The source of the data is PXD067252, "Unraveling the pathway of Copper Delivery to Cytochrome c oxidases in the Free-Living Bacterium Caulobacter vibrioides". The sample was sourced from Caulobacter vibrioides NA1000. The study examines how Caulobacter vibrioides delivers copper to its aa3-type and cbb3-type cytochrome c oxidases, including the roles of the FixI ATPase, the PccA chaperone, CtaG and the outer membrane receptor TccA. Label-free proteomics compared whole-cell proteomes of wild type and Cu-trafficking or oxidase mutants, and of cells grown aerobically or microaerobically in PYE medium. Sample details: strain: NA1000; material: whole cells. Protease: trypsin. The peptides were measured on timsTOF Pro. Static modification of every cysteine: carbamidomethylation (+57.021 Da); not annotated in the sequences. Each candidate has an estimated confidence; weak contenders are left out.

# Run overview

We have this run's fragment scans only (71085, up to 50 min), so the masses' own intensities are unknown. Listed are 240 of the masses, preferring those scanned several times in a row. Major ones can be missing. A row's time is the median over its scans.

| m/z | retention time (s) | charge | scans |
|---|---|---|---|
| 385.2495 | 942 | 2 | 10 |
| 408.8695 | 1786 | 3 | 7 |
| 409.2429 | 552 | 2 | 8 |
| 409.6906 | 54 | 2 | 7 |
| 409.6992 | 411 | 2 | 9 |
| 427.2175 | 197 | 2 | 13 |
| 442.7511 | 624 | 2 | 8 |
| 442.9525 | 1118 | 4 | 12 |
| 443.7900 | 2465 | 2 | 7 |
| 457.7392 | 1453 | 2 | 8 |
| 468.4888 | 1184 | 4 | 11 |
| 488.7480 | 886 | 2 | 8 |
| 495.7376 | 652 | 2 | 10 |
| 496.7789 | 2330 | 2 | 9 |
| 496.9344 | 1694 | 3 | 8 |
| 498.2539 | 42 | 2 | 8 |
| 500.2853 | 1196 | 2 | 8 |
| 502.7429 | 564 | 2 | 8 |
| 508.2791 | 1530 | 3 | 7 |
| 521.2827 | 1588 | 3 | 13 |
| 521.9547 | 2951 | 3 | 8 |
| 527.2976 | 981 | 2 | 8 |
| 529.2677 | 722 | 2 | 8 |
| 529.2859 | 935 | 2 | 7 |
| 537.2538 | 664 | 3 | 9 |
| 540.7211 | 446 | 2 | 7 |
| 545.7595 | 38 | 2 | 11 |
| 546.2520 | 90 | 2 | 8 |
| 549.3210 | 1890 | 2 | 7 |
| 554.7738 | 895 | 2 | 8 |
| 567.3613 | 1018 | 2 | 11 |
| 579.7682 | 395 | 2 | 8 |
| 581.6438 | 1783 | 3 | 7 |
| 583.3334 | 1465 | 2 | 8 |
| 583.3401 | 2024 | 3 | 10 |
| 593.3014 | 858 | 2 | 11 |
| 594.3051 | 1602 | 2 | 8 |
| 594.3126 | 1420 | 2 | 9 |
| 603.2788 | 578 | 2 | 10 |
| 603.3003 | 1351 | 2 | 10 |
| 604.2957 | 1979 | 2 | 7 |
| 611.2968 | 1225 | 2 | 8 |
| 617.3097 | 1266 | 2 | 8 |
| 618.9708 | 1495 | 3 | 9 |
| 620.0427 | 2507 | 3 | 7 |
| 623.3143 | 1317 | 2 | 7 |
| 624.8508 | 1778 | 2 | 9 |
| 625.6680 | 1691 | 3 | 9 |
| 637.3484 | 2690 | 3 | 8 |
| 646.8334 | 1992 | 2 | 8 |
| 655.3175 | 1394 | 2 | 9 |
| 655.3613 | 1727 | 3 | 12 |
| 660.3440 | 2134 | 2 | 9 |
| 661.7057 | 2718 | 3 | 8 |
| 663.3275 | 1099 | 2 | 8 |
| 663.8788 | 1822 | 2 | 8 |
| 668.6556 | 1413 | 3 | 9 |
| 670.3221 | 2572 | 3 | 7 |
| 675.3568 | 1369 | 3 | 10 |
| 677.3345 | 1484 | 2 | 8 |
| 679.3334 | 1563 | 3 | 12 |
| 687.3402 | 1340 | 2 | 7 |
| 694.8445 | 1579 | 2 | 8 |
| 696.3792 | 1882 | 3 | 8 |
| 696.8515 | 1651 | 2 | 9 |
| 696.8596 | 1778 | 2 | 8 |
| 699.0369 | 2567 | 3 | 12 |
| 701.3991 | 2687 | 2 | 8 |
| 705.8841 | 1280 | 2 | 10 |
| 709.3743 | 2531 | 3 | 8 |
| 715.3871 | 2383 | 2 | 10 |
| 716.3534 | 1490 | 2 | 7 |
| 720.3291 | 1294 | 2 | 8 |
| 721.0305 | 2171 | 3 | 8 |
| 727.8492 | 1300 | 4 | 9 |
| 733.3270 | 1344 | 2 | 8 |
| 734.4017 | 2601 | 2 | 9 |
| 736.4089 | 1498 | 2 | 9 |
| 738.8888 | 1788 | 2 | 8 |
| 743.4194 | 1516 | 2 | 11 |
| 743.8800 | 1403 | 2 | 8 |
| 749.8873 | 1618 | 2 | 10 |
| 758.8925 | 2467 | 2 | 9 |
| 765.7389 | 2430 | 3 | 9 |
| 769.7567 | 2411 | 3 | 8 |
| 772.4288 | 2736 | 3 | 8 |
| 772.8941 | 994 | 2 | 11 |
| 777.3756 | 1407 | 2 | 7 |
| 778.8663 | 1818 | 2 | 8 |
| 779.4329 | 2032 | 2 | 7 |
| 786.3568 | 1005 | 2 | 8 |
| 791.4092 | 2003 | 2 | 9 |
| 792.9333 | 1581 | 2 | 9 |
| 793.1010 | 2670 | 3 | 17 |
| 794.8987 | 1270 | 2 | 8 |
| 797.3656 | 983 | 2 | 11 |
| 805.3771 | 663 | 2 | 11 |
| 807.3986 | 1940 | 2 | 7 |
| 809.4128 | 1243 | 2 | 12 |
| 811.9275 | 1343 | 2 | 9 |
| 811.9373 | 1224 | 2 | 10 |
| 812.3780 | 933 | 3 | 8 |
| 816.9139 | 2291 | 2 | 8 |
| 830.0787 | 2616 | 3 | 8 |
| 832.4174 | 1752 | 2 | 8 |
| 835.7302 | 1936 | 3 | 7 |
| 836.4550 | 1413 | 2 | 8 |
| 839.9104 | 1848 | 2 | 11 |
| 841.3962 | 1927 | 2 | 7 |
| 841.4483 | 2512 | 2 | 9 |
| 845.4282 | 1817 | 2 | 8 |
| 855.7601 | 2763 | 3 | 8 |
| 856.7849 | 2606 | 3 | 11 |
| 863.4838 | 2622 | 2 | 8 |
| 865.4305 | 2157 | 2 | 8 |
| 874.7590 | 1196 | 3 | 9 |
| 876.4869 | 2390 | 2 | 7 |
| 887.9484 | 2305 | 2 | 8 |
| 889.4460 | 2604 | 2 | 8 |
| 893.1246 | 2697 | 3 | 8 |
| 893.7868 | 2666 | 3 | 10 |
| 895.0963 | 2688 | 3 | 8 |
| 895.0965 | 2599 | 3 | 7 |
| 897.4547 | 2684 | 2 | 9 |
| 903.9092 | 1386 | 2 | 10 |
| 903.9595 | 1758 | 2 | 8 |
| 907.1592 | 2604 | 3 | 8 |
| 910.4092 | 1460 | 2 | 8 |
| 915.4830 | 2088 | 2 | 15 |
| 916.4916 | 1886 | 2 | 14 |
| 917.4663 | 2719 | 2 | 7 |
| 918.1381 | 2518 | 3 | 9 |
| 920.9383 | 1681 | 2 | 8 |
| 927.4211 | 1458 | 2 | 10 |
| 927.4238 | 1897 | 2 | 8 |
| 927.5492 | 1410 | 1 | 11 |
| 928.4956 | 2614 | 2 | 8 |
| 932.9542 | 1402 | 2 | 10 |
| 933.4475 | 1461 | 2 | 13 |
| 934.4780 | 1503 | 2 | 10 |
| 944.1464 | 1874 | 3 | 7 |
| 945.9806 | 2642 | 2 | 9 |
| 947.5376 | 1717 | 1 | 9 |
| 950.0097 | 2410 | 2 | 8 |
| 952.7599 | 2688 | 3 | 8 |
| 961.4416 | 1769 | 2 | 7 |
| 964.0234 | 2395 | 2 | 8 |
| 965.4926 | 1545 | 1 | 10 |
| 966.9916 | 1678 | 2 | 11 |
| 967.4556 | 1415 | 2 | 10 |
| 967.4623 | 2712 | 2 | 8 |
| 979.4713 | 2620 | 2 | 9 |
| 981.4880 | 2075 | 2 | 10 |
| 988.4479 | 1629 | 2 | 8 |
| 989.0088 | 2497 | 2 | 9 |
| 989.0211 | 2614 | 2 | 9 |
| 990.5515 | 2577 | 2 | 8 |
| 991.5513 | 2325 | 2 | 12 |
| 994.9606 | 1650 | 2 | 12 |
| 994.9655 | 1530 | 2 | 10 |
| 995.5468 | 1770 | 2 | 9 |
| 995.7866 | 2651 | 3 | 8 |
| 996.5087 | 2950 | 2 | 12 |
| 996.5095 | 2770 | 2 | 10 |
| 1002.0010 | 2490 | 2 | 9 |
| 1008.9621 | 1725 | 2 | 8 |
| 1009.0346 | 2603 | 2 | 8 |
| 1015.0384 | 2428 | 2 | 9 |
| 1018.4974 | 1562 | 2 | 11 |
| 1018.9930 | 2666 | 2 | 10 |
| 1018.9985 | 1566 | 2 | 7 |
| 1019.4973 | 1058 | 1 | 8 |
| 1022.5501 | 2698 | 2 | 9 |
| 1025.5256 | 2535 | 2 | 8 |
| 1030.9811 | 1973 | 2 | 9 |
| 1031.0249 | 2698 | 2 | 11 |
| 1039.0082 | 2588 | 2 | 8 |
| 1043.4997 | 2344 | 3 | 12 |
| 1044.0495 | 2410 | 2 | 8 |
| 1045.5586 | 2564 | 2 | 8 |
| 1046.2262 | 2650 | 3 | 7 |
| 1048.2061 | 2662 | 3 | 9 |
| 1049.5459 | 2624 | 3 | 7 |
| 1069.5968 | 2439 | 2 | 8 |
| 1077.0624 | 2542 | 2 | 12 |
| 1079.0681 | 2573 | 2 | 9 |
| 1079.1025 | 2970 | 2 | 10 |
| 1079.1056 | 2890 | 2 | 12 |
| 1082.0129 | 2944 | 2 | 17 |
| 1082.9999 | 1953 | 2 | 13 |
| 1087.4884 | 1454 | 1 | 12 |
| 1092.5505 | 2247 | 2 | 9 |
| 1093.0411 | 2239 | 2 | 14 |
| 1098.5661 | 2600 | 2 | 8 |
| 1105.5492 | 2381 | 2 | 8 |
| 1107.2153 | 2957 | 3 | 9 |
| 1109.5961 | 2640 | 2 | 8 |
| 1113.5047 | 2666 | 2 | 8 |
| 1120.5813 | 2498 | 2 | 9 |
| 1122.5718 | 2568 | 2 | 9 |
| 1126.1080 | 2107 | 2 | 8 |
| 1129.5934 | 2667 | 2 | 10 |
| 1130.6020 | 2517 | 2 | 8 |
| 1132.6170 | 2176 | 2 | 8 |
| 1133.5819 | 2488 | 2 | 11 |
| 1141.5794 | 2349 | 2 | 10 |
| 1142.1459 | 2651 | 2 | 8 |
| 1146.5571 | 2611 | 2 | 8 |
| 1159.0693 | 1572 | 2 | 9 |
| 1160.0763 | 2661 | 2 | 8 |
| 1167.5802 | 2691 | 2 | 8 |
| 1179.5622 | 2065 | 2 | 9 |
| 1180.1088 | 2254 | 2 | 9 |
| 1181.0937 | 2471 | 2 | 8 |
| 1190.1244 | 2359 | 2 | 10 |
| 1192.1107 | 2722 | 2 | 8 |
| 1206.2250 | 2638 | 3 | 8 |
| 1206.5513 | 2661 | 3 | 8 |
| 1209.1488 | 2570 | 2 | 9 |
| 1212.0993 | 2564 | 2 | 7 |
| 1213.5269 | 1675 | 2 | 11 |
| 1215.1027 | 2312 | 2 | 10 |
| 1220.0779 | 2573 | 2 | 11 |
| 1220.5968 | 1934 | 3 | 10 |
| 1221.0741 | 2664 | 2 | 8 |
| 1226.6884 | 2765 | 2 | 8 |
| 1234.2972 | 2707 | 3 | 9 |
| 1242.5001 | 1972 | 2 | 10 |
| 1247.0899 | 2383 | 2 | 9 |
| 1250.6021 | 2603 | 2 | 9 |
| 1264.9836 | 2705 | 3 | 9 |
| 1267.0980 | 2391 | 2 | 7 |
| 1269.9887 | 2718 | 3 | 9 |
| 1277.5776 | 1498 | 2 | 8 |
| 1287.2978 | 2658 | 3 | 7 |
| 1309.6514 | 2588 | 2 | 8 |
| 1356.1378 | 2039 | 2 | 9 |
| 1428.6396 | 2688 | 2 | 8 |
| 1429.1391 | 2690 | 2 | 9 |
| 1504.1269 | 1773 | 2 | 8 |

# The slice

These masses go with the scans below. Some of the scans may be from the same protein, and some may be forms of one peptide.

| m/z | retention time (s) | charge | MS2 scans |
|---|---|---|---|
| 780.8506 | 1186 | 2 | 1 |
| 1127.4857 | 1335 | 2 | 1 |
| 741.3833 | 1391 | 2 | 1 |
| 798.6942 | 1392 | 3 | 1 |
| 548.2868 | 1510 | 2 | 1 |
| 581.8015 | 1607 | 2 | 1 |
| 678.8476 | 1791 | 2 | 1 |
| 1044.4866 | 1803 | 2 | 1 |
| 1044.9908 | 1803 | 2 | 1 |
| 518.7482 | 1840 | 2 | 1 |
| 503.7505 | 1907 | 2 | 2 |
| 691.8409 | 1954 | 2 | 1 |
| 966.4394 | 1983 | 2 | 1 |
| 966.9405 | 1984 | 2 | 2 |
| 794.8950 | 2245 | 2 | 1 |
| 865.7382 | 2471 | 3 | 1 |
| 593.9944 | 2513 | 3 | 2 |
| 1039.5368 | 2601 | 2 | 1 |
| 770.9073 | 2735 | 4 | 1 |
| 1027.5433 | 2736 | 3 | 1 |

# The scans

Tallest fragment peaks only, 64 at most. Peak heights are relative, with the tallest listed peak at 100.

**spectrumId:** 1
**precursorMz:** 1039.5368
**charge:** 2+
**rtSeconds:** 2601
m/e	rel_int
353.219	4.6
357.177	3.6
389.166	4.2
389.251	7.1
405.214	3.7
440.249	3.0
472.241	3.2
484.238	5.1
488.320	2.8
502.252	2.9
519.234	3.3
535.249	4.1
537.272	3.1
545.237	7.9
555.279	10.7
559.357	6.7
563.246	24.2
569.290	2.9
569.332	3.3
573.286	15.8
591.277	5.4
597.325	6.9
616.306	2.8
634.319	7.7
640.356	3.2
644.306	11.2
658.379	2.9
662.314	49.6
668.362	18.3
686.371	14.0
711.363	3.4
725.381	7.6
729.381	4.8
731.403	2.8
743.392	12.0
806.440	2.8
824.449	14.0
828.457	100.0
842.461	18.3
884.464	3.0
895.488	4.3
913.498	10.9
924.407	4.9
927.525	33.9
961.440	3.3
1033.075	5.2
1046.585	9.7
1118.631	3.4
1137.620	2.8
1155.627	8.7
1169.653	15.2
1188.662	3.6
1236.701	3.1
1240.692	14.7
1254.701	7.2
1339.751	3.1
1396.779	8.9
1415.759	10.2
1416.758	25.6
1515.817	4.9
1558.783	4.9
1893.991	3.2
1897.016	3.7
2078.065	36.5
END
ID: AADTGFVPMAAPAGLEVGYIK
Certainty: 0.90
Source protein: peptidylprolyl isomerase (CCNA_01654, A0A0H3C747)
Peak annotations:
mz,ion
405.214,int(TGFV)
535.249,a6
545.237,b6-H2O
563.246,b6
634.319,a7
644.306,b7-H2O
662.314,b7
961.440,b10
1046.585,y10
1188.662,y12
1416.758,y14
1515.817,y15
2078.065,p

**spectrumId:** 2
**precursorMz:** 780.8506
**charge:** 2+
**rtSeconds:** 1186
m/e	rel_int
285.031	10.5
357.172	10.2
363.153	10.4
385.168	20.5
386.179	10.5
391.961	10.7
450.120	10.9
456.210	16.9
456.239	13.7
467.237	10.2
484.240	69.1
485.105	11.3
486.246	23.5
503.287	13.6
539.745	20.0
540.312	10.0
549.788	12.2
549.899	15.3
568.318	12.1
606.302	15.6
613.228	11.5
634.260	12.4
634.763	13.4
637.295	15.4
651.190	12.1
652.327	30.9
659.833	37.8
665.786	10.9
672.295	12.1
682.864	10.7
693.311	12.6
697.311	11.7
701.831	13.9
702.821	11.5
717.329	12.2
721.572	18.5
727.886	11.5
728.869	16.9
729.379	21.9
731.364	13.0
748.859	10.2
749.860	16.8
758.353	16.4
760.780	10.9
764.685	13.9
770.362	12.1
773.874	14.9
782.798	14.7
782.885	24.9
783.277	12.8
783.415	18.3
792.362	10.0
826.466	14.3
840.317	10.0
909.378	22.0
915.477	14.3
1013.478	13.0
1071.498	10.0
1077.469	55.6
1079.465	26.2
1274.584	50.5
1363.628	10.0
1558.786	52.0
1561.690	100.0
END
ID: TGEPVPAPQDM[Oxidation]M[Oxidation]QK
Certainty: 0.90
Source protein: peptidylprolyl isomerase (CCNA_01654, A0A0H3C747)
Peak annotations:
mz,ion
385.168,b4
484.240,b5
637.295,y11(2+)
652.327,b7
693.311,y12-NH3(2+)
701.831,y12(2+)
731.364,b8-H2O
748.859,p-CH4SO(2+)
909.378,y7
1077.469,y9

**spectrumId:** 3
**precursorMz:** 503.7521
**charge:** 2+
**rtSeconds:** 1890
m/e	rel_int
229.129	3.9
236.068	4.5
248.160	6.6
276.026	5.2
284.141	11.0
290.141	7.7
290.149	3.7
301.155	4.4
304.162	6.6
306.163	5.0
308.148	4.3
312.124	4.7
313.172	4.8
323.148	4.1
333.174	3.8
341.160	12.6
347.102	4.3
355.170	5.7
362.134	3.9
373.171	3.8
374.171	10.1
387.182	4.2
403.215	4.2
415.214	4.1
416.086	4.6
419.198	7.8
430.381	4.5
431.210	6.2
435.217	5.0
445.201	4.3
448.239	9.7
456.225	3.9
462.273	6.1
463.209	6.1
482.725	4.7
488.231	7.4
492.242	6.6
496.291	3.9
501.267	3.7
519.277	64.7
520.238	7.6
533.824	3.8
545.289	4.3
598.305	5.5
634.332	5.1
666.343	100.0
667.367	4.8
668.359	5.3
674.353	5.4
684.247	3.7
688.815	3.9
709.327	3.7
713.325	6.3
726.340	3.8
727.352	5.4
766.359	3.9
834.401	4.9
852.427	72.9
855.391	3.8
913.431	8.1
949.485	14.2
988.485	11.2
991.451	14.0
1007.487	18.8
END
ID: GPWFAAETK
Certainty: 0.99
Source protein: peptidylprolyl isomerase (CCNA_01654, A0A0H3C747)
Peak annotations:
mz,ion
248.160,y2
284.141,int(PW)
290.149,int(FAA)
313.172,a3
323.148,b3-H2O
341.160,b3
373.171,int(AAET)
431.210,y4-NH3
448.239,y4
488.231,b4
501.267,y5-H2O
519.277,y5
666.343,y6
834.401,y7-H2O
852.427,y7
949.485,y8

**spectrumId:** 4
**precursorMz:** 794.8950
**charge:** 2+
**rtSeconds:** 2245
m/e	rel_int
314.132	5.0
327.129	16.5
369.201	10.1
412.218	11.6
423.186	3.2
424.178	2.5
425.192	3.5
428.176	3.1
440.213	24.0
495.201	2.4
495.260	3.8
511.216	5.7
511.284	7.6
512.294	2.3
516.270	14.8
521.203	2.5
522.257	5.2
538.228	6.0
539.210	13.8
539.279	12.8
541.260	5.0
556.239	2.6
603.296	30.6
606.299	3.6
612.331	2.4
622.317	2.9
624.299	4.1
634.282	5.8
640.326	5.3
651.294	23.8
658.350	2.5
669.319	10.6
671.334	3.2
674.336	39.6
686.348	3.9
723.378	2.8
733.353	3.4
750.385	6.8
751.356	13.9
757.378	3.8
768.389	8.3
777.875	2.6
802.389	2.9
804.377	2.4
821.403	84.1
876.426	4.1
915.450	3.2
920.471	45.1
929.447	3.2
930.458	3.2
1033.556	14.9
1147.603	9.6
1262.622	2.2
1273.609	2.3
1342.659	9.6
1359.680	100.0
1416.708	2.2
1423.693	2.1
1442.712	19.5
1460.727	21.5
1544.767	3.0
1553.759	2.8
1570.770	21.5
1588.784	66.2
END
ID: GATPDNLVFASFGHR
Certainty: 0.99
Source protein: Vitamin B12-dependent ribonucleotide reductase (CCNA_01966, A0A0H3C970)
Peak annotations:
mz,ion
314.132,int(TPD)
327.129,int(PDN)
369.201,y3
424.178,b5-H2O
428.176,int(TPDN)
440.213,int(PDNL)
516.270,y4
538.228,b6-H2O
539.210,b6-NH3
539.279,int(PDNLV)
556.239,b6
603.296,y5
669.319,b7
671.334,y12-H2O(2+)
674.336,y6
686.348,int(PDNLVF)
750.385,b8-H2O
751.356,b8-NH3
757.378,y14-H2O(2+)
768.389,b8
804.377,y7-NH3
821.403,y7
915.450,b9
920.471,y8
1033.556,y9
1147.603,y10
1262.622,y11
1342.659,y12-NH3
1359.680,y12
1442.712,y13-H2O
1460.727,y13
1588.784,p

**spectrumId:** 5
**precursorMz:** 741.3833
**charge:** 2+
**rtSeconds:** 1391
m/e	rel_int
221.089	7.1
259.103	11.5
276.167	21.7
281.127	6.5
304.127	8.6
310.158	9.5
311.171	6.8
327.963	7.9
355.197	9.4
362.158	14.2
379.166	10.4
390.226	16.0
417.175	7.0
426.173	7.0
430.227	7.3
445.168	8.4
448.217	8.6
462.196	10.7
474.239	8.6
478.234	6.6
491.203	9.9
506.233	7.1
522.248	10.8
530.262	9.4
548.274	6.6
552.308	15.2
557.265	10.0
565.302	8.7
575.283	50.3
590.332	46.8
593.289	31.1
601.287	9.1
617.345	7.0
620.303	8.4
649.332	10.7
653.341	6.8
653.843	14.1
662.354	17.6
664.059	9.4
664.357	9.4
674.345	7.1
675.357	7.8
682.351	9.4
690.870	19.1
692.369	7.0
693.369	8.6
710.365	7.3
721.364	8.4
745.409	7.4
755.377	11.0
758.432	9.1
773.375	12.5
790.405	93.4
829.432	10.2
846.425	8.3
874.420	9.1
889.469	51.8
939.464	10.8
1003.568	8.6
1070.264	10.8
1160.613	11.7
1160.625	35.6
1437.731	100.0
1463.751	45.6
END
ID: TGYGTLVAEGKETR
Certainty: 0.99
Source protein: Succinyl-CoA:3-ketoacid-coenzyme A transferase subunit A (CCNA_00206, A0A0H3C5D7)
Peak annotations:
mz,ion
276.167,y2
304.127,b3-H2O
379.166,b4
462.196,b5-H2O
552.308,y10(2+)
565.302,a6
575.283,b6-H2O
590.332,y5
593.289,b6
653.341,y12-H2O(2+)
653.843,y12-NH3(2+)
662.354,y12(2+)
674.345,b7-H2O
682.351,y13-NH3(2+)
690.870,y13(2+)
692.369,b7
773.375,y7-NH3
790.405,y7
874.420,b9-H2O
889.469,y8
1160.625,y11

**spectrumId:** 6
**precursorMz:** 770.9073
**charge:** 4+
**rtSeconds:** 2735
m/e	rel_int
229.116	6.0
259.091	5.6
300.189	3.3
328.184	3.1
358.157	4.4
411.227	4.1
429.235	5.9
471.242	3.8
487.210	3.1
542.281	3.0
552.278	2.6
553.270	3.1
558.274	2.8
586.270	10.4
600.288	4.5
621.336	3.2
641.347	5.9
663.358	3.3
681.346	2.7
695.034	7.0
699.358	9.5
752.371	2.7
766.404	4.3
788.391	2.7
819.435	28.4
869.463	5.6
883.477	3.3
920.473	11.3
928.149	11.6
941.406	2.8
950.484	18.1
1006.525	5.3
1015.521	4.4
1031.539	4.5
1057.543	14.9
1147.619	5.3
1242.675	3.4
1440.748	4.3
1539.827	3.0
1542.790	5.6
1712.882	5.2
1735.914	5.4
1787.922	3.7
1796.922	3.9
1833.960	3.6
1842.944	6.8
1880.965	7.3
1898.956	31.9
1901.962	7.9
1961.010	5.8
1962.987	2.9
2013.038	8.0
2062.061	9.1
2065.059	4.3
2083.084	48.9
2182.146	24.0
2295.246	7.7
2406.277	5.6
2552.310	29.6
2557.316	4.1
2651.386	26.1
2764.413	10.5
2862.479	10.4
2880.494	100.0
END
ID: TVVEVEELVAIGELDKDAIHTPGIYVDR
Certainty: 0.99
Source protein: Succinyl-CoA:3-ketoacid-coenzyme A transferase subunit A (CCNA_00206, A0A0H3C5D7)
Peak annotations:
mz,ion
259.091,int(EE)
300.189,b3
328.184,int(VVE)
411.227,b4-H2O
429.235,b4
471.242,int(VEEL)
552.278,y4
621.336,y11(2+)
695.034,y19(3+)
766.404,p-H2O(4+)
819.435,y7
920.473,y8
1006.525,y18(2+)
1057.543,y9
1440.748,y26(2+)
1712.882,y15
1880.965,y17-H2O
1898.956,y17
2065.059,y19-H2O
2083.084,y19
2182.146,y20
2295.246,y21
2406.277,y22-H2O
2764.413,y25-NH3
2862.479,y26-H2O
2880.494,y26

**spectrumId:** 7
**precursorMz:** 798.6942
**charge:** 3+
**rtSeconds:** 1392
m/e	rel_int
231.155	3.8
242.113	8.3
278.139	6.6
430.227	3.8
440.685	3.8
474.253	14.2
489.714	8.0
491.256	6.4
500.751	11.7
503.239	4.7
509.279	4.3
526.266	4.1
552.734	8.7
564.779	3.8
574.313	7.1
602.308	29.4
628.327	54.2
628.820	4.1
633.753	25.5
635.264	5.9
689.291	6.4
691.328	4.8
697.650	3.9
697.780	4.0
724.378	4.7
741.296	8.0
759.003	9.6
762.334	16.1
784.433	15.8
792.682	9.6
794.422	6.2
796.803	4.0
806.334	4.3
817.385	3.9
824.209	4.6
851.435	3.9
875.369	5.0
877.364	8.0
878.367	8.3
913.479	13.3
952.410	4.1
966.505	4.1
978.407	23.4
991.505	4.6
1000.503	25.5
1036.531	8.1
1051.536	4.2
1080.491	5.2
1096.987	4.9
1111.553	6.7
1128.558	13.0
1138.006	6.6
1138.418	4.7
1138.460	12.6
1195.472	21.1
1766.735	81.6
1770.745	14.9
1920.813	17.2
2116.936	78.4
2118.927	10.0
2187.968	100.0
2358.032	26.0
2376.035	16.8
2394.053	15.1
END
ID: RGGMTVCDTCGAQSERPGPVAST
Certainty: 0.99
Source protein: Vitamin B12-dependent ribonucleotide reductase (CCNA_01966, A0A0H3C970)
Peak annotations:
mz,ion
278.139,y3
474.253,y5
489.714,b9(2+)
500.751,y10(2+)
503.239,b5
564.779,y11(2+)
574.313,a6
602.308,b6
628.327,y7
628.820,y13(2+)
633.753,b12(2+)
697.780,b13(2+)
741.296,b14(2+)
762.334,b7
784.433,y8
792.682,p-H2O(3+)
796.803,b15-H2O(2+)
875.369,b16-NH3(2+)
877.364,b8
878.367,b8+i
913.479,y9
952.410,b18-NH3(2+)
978.407,b9
1000.503,y10
1111.553,y11-NH3
1128.558,y11
1138.006,b22(2+)
1138.460,b10
1195.472,b11
1766.735,b16
1920.813,b18
2116.936,b20
2187.968,b21
2394.053,p

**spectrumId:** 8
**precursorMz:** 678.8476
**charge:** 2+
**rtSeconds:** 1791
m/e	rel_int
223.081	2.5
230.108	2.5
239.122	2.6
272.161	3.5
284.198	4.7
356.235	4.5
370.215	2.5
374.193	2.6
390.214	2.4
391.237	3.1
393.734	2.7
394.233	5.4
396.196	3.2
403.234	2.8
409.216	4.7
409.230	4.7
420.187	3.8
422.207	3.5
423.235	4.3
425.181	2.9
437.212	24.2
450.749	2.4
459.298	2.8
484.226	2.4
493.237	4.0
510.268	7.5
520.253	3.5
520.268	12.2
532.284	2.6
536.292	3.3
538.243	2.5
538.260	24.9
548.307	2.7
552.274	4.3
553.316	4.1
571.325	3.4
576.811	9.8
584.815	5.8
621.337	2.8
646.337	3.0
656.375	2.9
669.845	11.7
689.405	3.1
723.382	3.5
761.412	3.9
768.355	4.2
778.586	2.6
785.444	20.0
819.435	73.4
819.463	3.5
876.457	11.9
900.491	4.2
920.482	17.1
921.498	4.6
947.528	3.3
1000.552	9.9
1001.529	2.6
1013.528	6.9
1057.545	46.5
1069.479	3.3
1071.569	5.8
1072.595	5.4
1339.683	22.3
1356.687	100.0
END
Against scan 6, this peptide measures about 1723.92 Da lighter. The peaks in common include scan 6's y4, y7, y8, y9 and y11(2+).
ID: DAIHTPGIYVDR
Certainty: 0.90
Source protein: Succinyl-CoA:3-ketoacid-coenzyme A transferase subunit A (CCNA_00206, A0A0H3C5D7)
Peak annotations:
mz,ion
272.161,a3
409.216,a4
423.235,int(AIHT)
437.212,b4
510.268,a5
520.253,b5-H2O
520.268,y9-H2O(2+)
538.260,b5
552.274,y4
576.811,y10-H2O(2+)
621.337,y11(2+)
669.845,p-H2O(2+)
819.435,y7
920.482,y8
1057.545,y9
1356.687,p

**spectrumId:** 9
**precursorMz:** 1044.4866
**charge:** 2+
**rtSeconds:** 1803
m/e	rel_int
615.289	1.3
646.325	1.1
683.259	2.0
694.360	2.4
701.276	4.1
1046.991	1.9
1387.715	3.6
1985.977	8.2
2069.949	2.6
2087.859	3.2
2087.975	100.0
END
ID: DDLANGDPGQFNADGLGAGKR
Certainty: 0.60
Source protein: Vitamin B12-dependent ribonucleotide reductase (CCNA_01966, A0A0H3C970), if the peptide is right
Peak annotations:
mz,ion
683.259,b7-H2O
694.360,y14(2+)
701.276,b7
1387.715,y14
2087.975,p

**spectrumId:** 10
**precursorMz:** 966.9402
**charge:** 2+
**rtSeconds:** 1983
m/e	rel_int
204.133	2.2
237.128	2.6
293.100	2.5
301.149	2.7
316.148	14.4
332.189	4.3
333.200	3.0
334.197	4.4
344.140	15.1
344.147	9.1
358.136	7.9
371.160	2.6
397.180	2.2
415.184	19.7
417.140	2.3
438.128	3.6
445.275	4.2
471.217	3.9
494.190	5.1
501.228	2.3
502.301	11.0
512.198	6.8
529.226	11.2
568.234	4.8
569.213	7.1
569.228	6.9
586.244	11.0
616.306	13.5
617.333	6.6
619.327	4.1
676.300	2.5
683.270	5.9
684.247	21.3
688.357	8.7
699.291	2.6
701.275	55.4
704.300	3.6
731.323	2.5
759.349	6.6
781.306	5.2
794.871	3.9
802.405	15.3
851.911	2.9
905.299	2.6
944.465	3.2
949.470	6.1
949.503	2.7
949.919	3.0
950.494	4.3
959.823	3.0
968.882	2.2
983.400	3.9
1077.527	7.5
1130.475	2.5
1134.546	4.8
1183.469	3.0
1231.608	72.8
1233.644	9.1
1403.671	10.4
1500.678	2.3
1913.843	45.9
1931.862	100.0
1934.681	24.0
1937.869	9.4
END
ID: DDLANGDPGQFNADGLGAGK as its M+1 isotope
Certainty: 0.90
Source protein: Vitamin B12-dependent ribonucleotide reductase (CCNA_01966, A0A0H3C970)
Peak annotations:
mz,ion
204.133,y2
316.148,a3
332.189,y4
344.147,b3
358.136,int(ANGD)
397.180,b4-H2O
415.184,b4
445.275,y5
501.228,a5
502.301,y6
512.198,b5-NH3
529.226,b5
568.234,b6-H2O
569.213,b6-NH3
586.244,b6
616.306,y13(2+)
617.333,y7
683.270,b7-H2O
684.247,b7-NH3
688.357,y8
701.275,b7
759.349,y16(2+)
781.306,b8-NH3
794.871,y17(2+)
802.405,y9
949.470,y10
983.400,b10
1077.527,y11
1130.475,b11
1134.546,y12
1231.608,y13
1403.671,y15
1500.678,y16-NH3
1931.862,p

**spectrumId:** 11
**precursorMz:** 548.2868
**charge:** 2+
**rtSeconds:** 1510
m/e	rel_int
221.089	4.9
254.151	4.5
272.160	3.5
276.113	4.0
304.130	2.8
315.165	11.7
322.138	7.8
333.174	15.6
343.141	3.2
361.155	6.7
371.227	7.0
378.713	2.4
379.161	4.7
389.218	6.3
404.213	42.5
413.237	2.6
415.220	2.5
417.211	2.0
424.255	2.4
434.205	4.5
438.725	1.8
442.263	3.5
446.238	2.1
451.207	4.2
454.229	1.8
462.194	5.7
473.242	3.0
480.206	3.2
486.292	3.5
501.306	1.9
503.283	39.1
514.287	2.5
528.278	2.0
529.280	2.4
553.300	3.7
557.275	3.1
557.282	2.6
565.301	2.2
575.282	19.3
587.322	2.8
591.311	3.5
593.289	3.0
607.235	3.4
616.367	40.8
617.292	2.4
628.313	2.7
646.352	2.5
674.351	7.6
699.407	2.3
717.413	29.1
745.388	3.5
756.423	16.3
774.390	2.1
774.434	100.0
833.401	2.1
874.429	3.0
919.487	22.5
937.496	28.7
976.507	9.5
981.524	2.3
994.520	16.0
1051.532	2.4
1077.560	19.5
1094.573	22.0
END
Relative to scan 5, the neutral mass is about 386.19 Da lighter. The peaks in common include that scan's b4 and b6. Shifted by that mass: scan 5's y7 to 404.213 (y4 here), y8 to 503.283 (y5 here), y11 to 774.434 (y8 here).
ID: TGYGTLVAEGK
Certainty: 0.99
Source protein: Succinyl-CoA:3-ketoacid-coenzyme A transferase subunit A (CCNA_00206, A0A0H3C5D7)
Peak annotations:
mz,ion
221.089,int(GY)
254.151,int(GTL-H2O)
272.160,int(GTL)
304.130,b3-H2O
315.165,y3-H2O
322.138,b3
333.174,y3
361.155,b4-H2O
371.227,int(GTLV)
378.713,y8-H2O(2+)
379.161,b4
404.213,y4
413.237,int(LVAE)
462.194,b5-H2O
480.206,b5
503.283,y5
565.301,a6
575.282,b6-H2O
593.289,b6
616.367,y6
674.351,b7-H2O
699.407,y7-H2O
717.413,y7
745.388,b8-H2O
756.423,y8-H2O
774.434,y8
874.429,b9-H2O
919.487,y9-H2O
937.496,y9
976.507,y10-H2O
994.520,y10

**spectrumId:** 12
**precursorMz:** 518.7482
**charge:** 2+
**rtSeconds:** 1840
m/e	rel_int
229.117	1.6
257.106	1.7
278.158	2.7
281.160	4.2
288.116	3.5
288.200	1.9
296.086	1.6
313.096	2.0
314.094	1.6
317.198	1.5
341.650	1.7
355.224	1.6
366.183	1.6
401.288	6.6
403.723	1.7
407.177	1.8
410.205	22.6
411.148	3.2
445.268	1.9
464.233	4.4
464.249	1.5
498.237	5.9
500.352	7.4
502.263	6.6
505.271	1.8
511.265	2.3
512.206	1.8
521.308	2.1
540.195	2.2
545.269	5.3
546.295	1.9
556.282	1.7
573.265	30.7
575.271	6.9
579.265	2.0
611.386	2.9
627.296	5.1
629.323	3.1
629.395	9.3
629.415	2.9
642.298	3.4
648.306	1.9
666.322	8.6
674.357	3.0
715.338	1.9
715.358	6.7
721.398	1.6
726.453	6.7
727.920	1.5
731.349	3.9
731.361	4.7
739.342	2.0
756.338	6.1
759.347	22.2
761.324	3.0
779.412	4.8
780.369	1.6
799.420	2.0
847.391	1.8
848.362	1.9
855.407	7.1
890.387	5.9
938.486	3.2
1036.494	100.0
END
ID: not identified

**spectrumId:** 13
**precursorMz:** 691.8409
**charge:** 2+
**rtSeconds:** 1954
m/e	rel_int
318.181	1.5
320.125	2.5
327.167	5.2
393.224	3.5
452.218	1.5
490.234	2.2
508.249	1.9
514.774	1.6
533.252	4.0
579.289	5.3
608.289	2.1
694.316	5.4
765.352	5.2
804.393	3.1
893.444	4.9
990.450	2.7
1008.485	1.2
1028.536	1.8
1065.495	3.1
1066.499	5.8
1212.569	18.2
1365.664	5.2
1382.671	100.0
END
ID: GLFGDKADADAFR
Certainty: 0.99
Source protein: Vitamin B12-dependent ribonucleotide reductase (CCNA_01966, A0A0H3C970)
Peak annotations:
mz,ion
318.181,b3
320.125,int(FGD)
393.224,y3
490.234,b5
508.249,y4
533.252,y10(2+)
579.289,y5
694.316,y6
765.352,y7
804.393,b8
893.444,y8
990.450,b10
1008.485,y9
1065.495,y10
1212.569,y11
1382.671,p

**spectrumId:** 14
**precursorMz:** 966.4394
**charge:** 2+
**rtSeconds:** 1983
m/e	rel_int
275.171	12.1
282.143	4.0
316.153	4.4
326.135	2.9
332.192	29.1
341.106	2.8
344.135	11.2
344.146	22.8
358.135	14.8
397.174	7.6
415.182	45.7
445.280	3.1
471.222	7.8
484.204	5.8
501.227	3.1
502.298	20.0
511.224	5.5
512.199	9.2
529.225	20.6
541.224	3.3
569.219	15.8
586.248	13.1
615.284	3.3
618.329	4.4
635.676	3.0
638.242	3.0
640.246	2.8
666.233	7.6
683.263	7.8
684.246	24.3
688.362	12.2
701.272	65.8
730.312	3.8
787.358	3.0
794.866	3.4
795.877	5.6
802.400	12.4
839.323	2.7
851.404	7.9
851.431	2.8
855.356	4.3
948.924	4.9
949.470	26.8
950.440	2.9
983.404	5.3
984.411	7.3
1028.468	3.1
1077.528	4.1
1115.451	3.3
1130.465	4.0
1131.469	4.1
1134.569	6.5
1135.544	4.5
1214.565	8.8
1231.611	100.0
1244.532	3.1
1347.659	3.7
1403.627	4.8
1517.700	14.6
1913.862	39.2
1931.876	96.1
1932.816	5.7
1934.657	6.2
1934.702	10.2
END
ID: DDLANGDPGQFNADGLGAGK
Certainty: 0.99
Source protein: Vitamin B12-dependent ribonucleotide reductase (CCNA_01966, A0A0H3C970)
Peak annotations:
mz,ion
275.171,y3
316.153,a3
326.135,b3-H2O
332.192,y4
344.146,b3
358.135,int(ANGD)
397.174,b4-H2O
415.182,b4
445.280,y5
501.227,a5
502.298,y6
511.224,b5-H2O
512.199,b5-NH3
529.225,b5
569.219,b6-NH3
586.248,b6
615.284,int(PGQFNA)
683.263,b7-H2O
684.246,b7-NH3
688.362,y8
701.272,b7
794.866,y17(2+)
802.400,y9
851.404,y18(2+)
855.356,b9
949.470,y10
983.404,b10
1077.528,y11
1130.465,b11
1131.469,b11+i
1134.569,y12
1214.565,y13-NH3
1231.611,y13
1244.532,b12
1403.627,y15
1517.700,y16
1931.876,p

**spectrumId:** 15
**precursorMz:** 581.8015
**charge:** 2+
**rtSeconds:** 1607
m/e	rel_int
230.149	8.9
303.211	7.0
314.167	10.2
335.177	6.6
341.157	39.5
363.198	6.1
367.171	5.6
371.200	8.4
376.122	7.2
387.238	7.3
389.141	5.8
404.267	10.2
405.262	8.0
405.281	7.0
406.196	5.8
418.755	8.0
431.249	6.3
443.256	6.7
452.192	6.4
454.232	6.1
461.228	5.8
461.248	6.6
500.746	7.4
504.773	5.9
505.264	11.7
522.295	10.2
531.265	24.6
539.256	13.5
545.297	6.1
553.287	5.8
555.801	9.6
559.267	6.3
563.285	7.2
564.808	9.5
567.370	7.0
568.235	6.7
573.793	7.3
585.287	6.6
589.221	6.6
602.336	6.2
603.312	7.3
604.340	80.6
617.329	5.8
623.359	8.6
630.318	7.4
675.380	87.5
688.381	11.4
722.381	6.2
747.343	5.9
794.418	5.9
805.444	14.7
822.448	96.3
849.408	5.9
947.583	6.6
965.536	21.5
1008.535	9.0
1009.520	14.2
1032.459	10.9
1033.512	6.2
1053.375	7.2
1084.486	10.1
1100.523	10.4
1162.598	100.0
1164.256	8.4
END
Against scan 3, this peptide measures about 156.10 Da heavier. Shared peaks include that scan's b3. Shifted by that mass: that scan's y2 to 404.267 (y3 here), y4 to 604.340 (y5 here), y5 to 675.380 (y6 here), y6 to 822.448 (y7 here), y7 to 1008.535 (y8 here).
ID: GPWFAAETKR
Certainty: 0.99
Source protein: peptidylprolyl isomerase (CCNA_01654, A0A0H3C747)
Peak annotations:
mz,ion
303.211,y2
341.157,b3
387.238,y3-NH3
404.267,y3
504.773,y8(2+)
553.287,y9(2+)
559.267,b5
604.340,y5
675.380,y6
822.448,y7
1008.535,y8
1162.598,p

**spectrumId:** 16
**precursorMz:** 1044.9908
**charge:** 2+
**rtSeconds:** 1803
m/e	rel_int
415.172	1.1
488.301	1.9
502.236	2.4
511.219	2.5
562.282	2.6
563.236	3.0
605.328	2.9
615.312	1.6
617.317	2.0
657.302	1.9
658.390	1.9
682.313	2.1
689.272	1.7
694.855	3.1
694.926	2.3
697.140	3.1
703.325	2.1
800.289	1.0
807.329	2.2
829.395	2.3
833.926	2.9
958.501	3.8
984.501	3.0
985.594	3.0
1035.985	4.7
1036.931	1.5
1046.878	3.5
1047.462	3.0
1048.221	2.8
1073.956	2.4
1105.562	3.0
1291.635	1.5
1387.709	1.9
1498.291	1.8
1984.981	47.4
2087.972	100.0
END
ID: DDLANGDPGEFNADGLGAGKR
Certainty: 0.65
Other possibilities: DDLANGDPGQFNADGLGAGKR as its M+1 isotope (0.20)
Source protein: Vitamin B12-dependent ribonucleotide reductase (CCNA_01966, A0A0H3C970) (or a close relative), if the peptide is right
Peak annotations (first sequence):
mz,ion
488.301,y5
511.219,b5-H2O
658.390,y7
694.855,y14(2+)
829.395,y17-NH3(2+)
958.501,y10
1035.985,p-H2O(2+)
1105.562,y11
1291.635,y13

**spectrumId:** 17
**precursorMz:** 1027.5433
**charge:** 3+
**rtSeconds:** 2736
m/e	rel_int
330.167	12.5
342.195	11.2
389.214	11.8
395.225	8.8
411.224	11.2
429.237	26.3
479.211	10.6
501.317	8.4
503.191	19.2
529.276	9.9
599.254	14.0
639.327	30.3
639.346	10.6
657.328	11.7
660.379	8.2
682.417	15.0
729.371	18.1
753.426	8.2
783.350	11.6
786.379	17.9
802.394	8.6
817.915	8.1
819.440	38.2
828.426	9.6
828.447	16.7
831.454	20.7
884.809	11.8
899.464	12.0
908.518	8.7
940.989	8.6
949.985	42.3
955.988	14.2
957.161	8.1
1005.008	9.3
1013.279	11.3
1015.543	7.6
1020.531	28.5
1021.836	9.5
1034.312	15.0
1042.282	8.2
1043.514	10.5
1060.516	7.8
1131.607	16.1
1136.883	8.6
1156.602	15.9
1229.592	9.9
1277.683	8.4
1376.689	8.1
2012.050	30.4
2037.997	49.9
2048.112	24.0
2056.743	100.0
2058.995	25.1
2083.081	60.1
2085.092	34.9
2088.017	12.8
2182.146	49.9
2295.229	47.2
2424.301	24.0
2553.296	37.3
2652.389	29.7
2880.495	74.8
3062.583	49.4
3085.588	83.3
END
The same neutral mass as scan 6, at another charge and at about the same time. Recurring here: scan 6's b4, y7, y19, y20, y21 and y26.
ID: TVVEVEELVAIGELDKDAIHTPGIYVDR
Certainty: 0.90
Source protein: Succinyl-CoA:3-ketoacid-coenzyme A transferase subunit A (CCNA_00206, A0A0H3C5D7)
Peak annotations:
mz,ion
389.214,y3
411.224,b4-H2O
429.237,b4
529.276,y9(2+)
639.327,b6-H2O
786.379,b7
802.394,y7-NH3
819.440,y7
899.464,b8
940.989,y17-H2O(2+)
949.985,y17(2+)
955.988,b18(2+)
1131.607,b21(2+)
2012.050,y18
2083.081,y19
2182.146,y20
2295.229,y21
2424.301,y22
2553.296,y23
2652.389,y24
2880.495,y26

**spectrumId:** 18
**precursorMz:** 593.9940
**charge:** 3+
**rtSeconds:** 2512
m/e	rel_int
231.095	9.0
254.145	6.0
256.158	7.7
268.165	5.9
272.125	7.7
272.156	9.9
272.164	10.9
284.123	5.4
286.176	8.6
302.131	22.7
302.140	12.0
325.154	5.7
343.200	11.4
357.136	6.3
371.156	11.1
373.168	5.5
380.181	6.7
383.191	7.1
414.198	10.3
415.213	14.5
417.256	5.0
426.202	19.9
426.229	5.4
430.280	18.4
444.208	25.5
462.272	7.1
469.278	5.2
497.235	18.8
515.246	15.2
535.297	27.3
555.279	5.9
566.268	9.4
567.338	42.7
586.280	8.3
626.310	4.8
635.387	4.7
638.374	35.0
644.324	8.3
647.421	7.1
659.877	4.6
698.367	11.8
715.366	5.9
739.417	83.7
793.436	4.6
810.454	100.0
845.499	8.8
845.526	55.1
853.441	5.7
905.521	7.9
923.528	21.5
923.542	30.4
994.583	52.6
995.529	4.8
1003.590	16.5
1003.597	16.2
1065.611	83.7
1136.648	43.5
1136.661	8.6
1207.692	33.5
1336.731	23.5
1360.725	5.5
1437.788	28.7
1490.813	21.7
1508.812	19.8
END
ID: SALATEAAAALATAHALAR
Certainty: 0.99
Source protein: Vitamin B12-dependent ribonucleotide reductase (CCNA_01966, A0A0H3C970)
Peak annotations:
mz,ion
254.145,b3-H2O
268.165,int(LAT-H2O)
272.125,int(EAA)
272.164,b3
286.176,int(LAT)
343.200,b4
426.229,b5-H2O
430.280,y4
462.272,y9(2+)
555.279,b6-H2O
567.338,y5
626.310,b7-H2O
638.374,y6
644.324,b7
659.877,y14-H2O(2+)
715.366,b8
739.417,y7
793.436,y8-NH3
810.454,y8
905.521,y9-H2O
923.542,y9
994.583,y10
1065.611,y11
1136.648,y12
1207.692,y13
1336.731,y14
1437.788,y15
1490.813,y16-H2O
1508.812,y16

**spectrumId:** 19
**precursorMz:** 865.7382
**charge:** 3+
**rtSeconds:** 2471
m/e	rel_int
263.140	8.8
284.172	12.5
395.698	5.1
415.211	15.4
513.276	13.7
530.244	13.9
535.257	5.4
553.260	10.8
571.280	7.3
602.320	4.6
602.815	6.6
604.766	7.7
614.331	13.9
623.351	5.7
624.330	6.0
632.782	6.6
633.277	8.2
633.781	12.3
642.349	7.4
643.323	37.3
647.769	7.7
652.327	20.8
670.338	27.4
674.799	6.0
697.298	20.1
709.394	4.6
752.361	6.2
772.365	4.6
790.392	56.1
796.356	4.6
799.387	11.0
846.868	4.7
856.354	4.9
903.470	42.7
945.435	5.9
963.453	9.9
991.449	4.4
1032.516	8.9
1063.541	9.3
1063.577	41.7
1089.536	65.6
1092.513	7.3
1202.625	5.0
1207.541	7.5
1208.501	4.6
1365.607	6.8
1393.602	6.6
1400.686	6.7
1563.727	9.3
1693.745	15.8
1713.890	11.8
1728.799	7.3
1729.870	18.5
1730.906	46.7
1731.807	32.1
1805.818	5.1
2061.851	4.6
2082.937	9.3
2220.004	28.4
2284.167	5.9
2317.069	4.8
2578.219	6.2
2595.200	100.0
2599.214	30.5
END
ID: VYLHTGEYEDGELGELFIDMHK
Certainty: 0.99
Source protein: Vitamin B12-dependent ribonucleotide reductase (CCNA_01966, A0A0H3C970)
Peak annotations:
mz,ion
263.140,b2
284.172,y2
395.698,y6(2+)
415.211,y3
513.276,b4
530.244,y4
614.331,b5
632.782,b11(2+)
643.323,y5
697.298,b12(2+)
752.361,y13(2+)
790.392,y6
846.868,b15(2+)
903.470,y7
945.435,b8-H2O
963.453,b8
991.449,y17(2+)
1032.516,y8
1089.536,y9
1092.513,b9
1202.625,y10
1207.541,b10
1393.602,b12
1563.727,b14
1805.818,b16
2082.937,y18
2220.004,y19
2595.200,p

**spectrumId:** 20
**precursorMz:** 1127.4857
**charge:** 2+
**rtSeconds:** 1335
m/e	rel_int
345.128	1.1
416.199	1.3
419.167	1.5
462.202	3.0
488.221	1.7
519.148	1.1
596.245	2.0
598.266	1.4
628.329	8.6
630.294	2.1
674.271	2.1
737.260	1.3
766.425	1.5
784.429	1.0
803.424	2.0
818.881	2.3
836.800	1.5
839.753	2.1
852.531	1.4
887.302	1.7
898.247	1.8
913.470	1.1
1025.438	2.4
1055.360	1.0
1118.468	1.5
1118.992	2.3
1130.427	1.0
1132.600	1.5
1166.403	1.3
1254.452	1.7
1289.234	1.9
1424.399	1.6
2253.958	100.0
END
Against scan 7, this peptide measures about 140.10 Da lighter. Shared peaks include scan 7's y7, y8 and y9. Shifted by that mass: that scan's b6 to 462.202 (b5 here), b8 to 737.260 (b7 here), b11 to 1055.360 (b10 here).
ID: GGM[Oxidation]TVCDTCGAQSERPGPVAST
Certainty: 0.90
Source protein: Vitamin B12-dependent ribonucleotide reductase (CCNA_01966, A0A0H3C970)
Peak annotations:
mz,ion
345.128,b4-H2O
462.202,b5
628.329,y7
737.260,b7
766.425,y8-H2O
784.429,y8
913.470,y9
1055.360,b10
1118.468,p-H2O(2+)
1254.452,b12
2253.958,p

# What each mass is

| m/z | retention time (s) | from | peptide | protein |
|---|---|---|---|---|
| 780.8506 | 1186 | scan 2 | TGEPVPAPQDM[Oxidation]M[Oxidation]QK | peptidylprolyl isomerase (A0A0H3C747) |
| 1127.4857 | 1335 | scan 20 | GGM[Oxidation]TVCDTCGAQSERPGPVAST | Vitamin B12-dependent ribonucleotide reductase (A0A0H3C970) |
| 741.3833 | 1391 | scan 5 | TGYGTLVAEGKETR | Succinyl-CoA:3-ketoacid-coenzyme A transferase subunit A (A0A0H3C5D7) |
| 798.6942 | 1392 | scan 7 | RGGMTVCDTCGAQSERPGPVAST | Vitamin B12-dependent ribonucleotide reductase (A0A0H3C970) |
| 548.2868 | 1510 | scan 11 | TGYGTLVAEGK | Succinyl-CoA:3-ketoacid-coenzyme A transferase subunit A (A0A0H3C5D7) |
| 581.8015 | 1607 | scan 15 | GPWFAAETKR | peptidylprolyl isomerase (A0A0H3C747) |
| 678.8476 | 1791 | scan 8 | DAIHTPGIYVDR | Succinyl-CoA:3-ketoacid-coenzyme A transferase subunit A (A0A0H3C5D7) |
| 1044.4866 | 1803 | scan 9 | DDLANGDPGQFNADGLGAGKR (uncertain) | Vitamin B12-dependent ribonucleotide reductase (A0A0H3C970), if the peptide is right |
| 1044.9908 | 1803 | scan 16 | DDLANGDPGEFNADGLGAGKR (uncertain) | Vitamin B12-dependent ribonucleotide reductase (A0A0H3C970) (or a close relative), if the peptide is right |
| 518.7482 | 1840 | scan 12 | unassigned | - |
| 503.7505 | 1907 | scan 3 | GPWFAAETK | peptidylprolyl isomerase (A0A0H3C747) |
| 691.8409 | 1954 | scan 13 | GLFGDKADADAFR | Vitamin B12-dependent ribonucleotide reductase (A0A0H3C970) |
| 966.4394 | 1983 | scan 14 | DDLANGDPGQFNADGLGAGK | Vitamin B12-dependent ribonucleotide reductase (A0A0H3C970) |
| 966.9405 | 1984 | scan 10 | DDLANGDPGQFNADGLGAGK as its M+1 isotope | Vitamin B12-dependent ribonucleotide reductase (A0A0H3C970) |
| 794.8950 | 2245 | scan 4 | GATPDNLVFASFGHR | Vitamin B12-dependent ribonucleotide reductase (A0A0H3C970) |
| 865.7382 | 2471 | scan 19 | VYLHTGEYEDGELGELFIDMHK | Vitamin B12-dependent ribonucleotide reductase (A0A0H3C970) |
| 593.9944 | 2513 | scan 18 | SALATEAAAALATAHALAR | Vitamin B12-dependent ribonucleotide reductase (A0A0H3C970) |
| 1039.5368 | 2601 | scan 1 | AADTGFVPMAAPAGLEVGYIK | peptidylprolyl isomerase (A0A0H3C747) |
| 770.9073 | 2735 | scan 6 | TVVEVEELVAIGELDKDAIHTPGIYVDR | Succinyl-CoA:3-ketoacid-coenzyme A transferase subunit A (A0A0H3C5D7) |
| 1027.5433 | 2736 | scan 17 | TVVEVEELVAIGELDKDAIHTPGIYVDR | Succinyl-CoA:3-ketoacid-coenzyme A transferase subunit A (A0A0H3C5D7) |

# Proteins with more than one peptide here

- Scans 1, 2, 3 and 15: 4 peptides of peptidylprolyl isomerase (CCNA_01654, A0A0H3C747). These scans cover residues 119-139, 217-230 and 252-261 of its 282 residues.
- Scans 4, 7, 10, 13, 14, 18, 19 and 20: 7 peptides of Vitamin B12-dependent ribonucleotide reductase (CCNA_01966, A0A0H3C970). These scans cover residues 74-86, 379-397, 705-726, 798-817, 845-859 and 885-907 of its 907 residues. Scans 9 and 16 may belong here too.
- Scans 5, 6, 8, 11 and 17: 4 peptides of Succinyl-CoA:3-ketoacid-coenzyme A transferase subunit A (CCNA_00206, A0A0H3C5D7). These scans cover residues 123-136 and 187-214 of its 236 residues.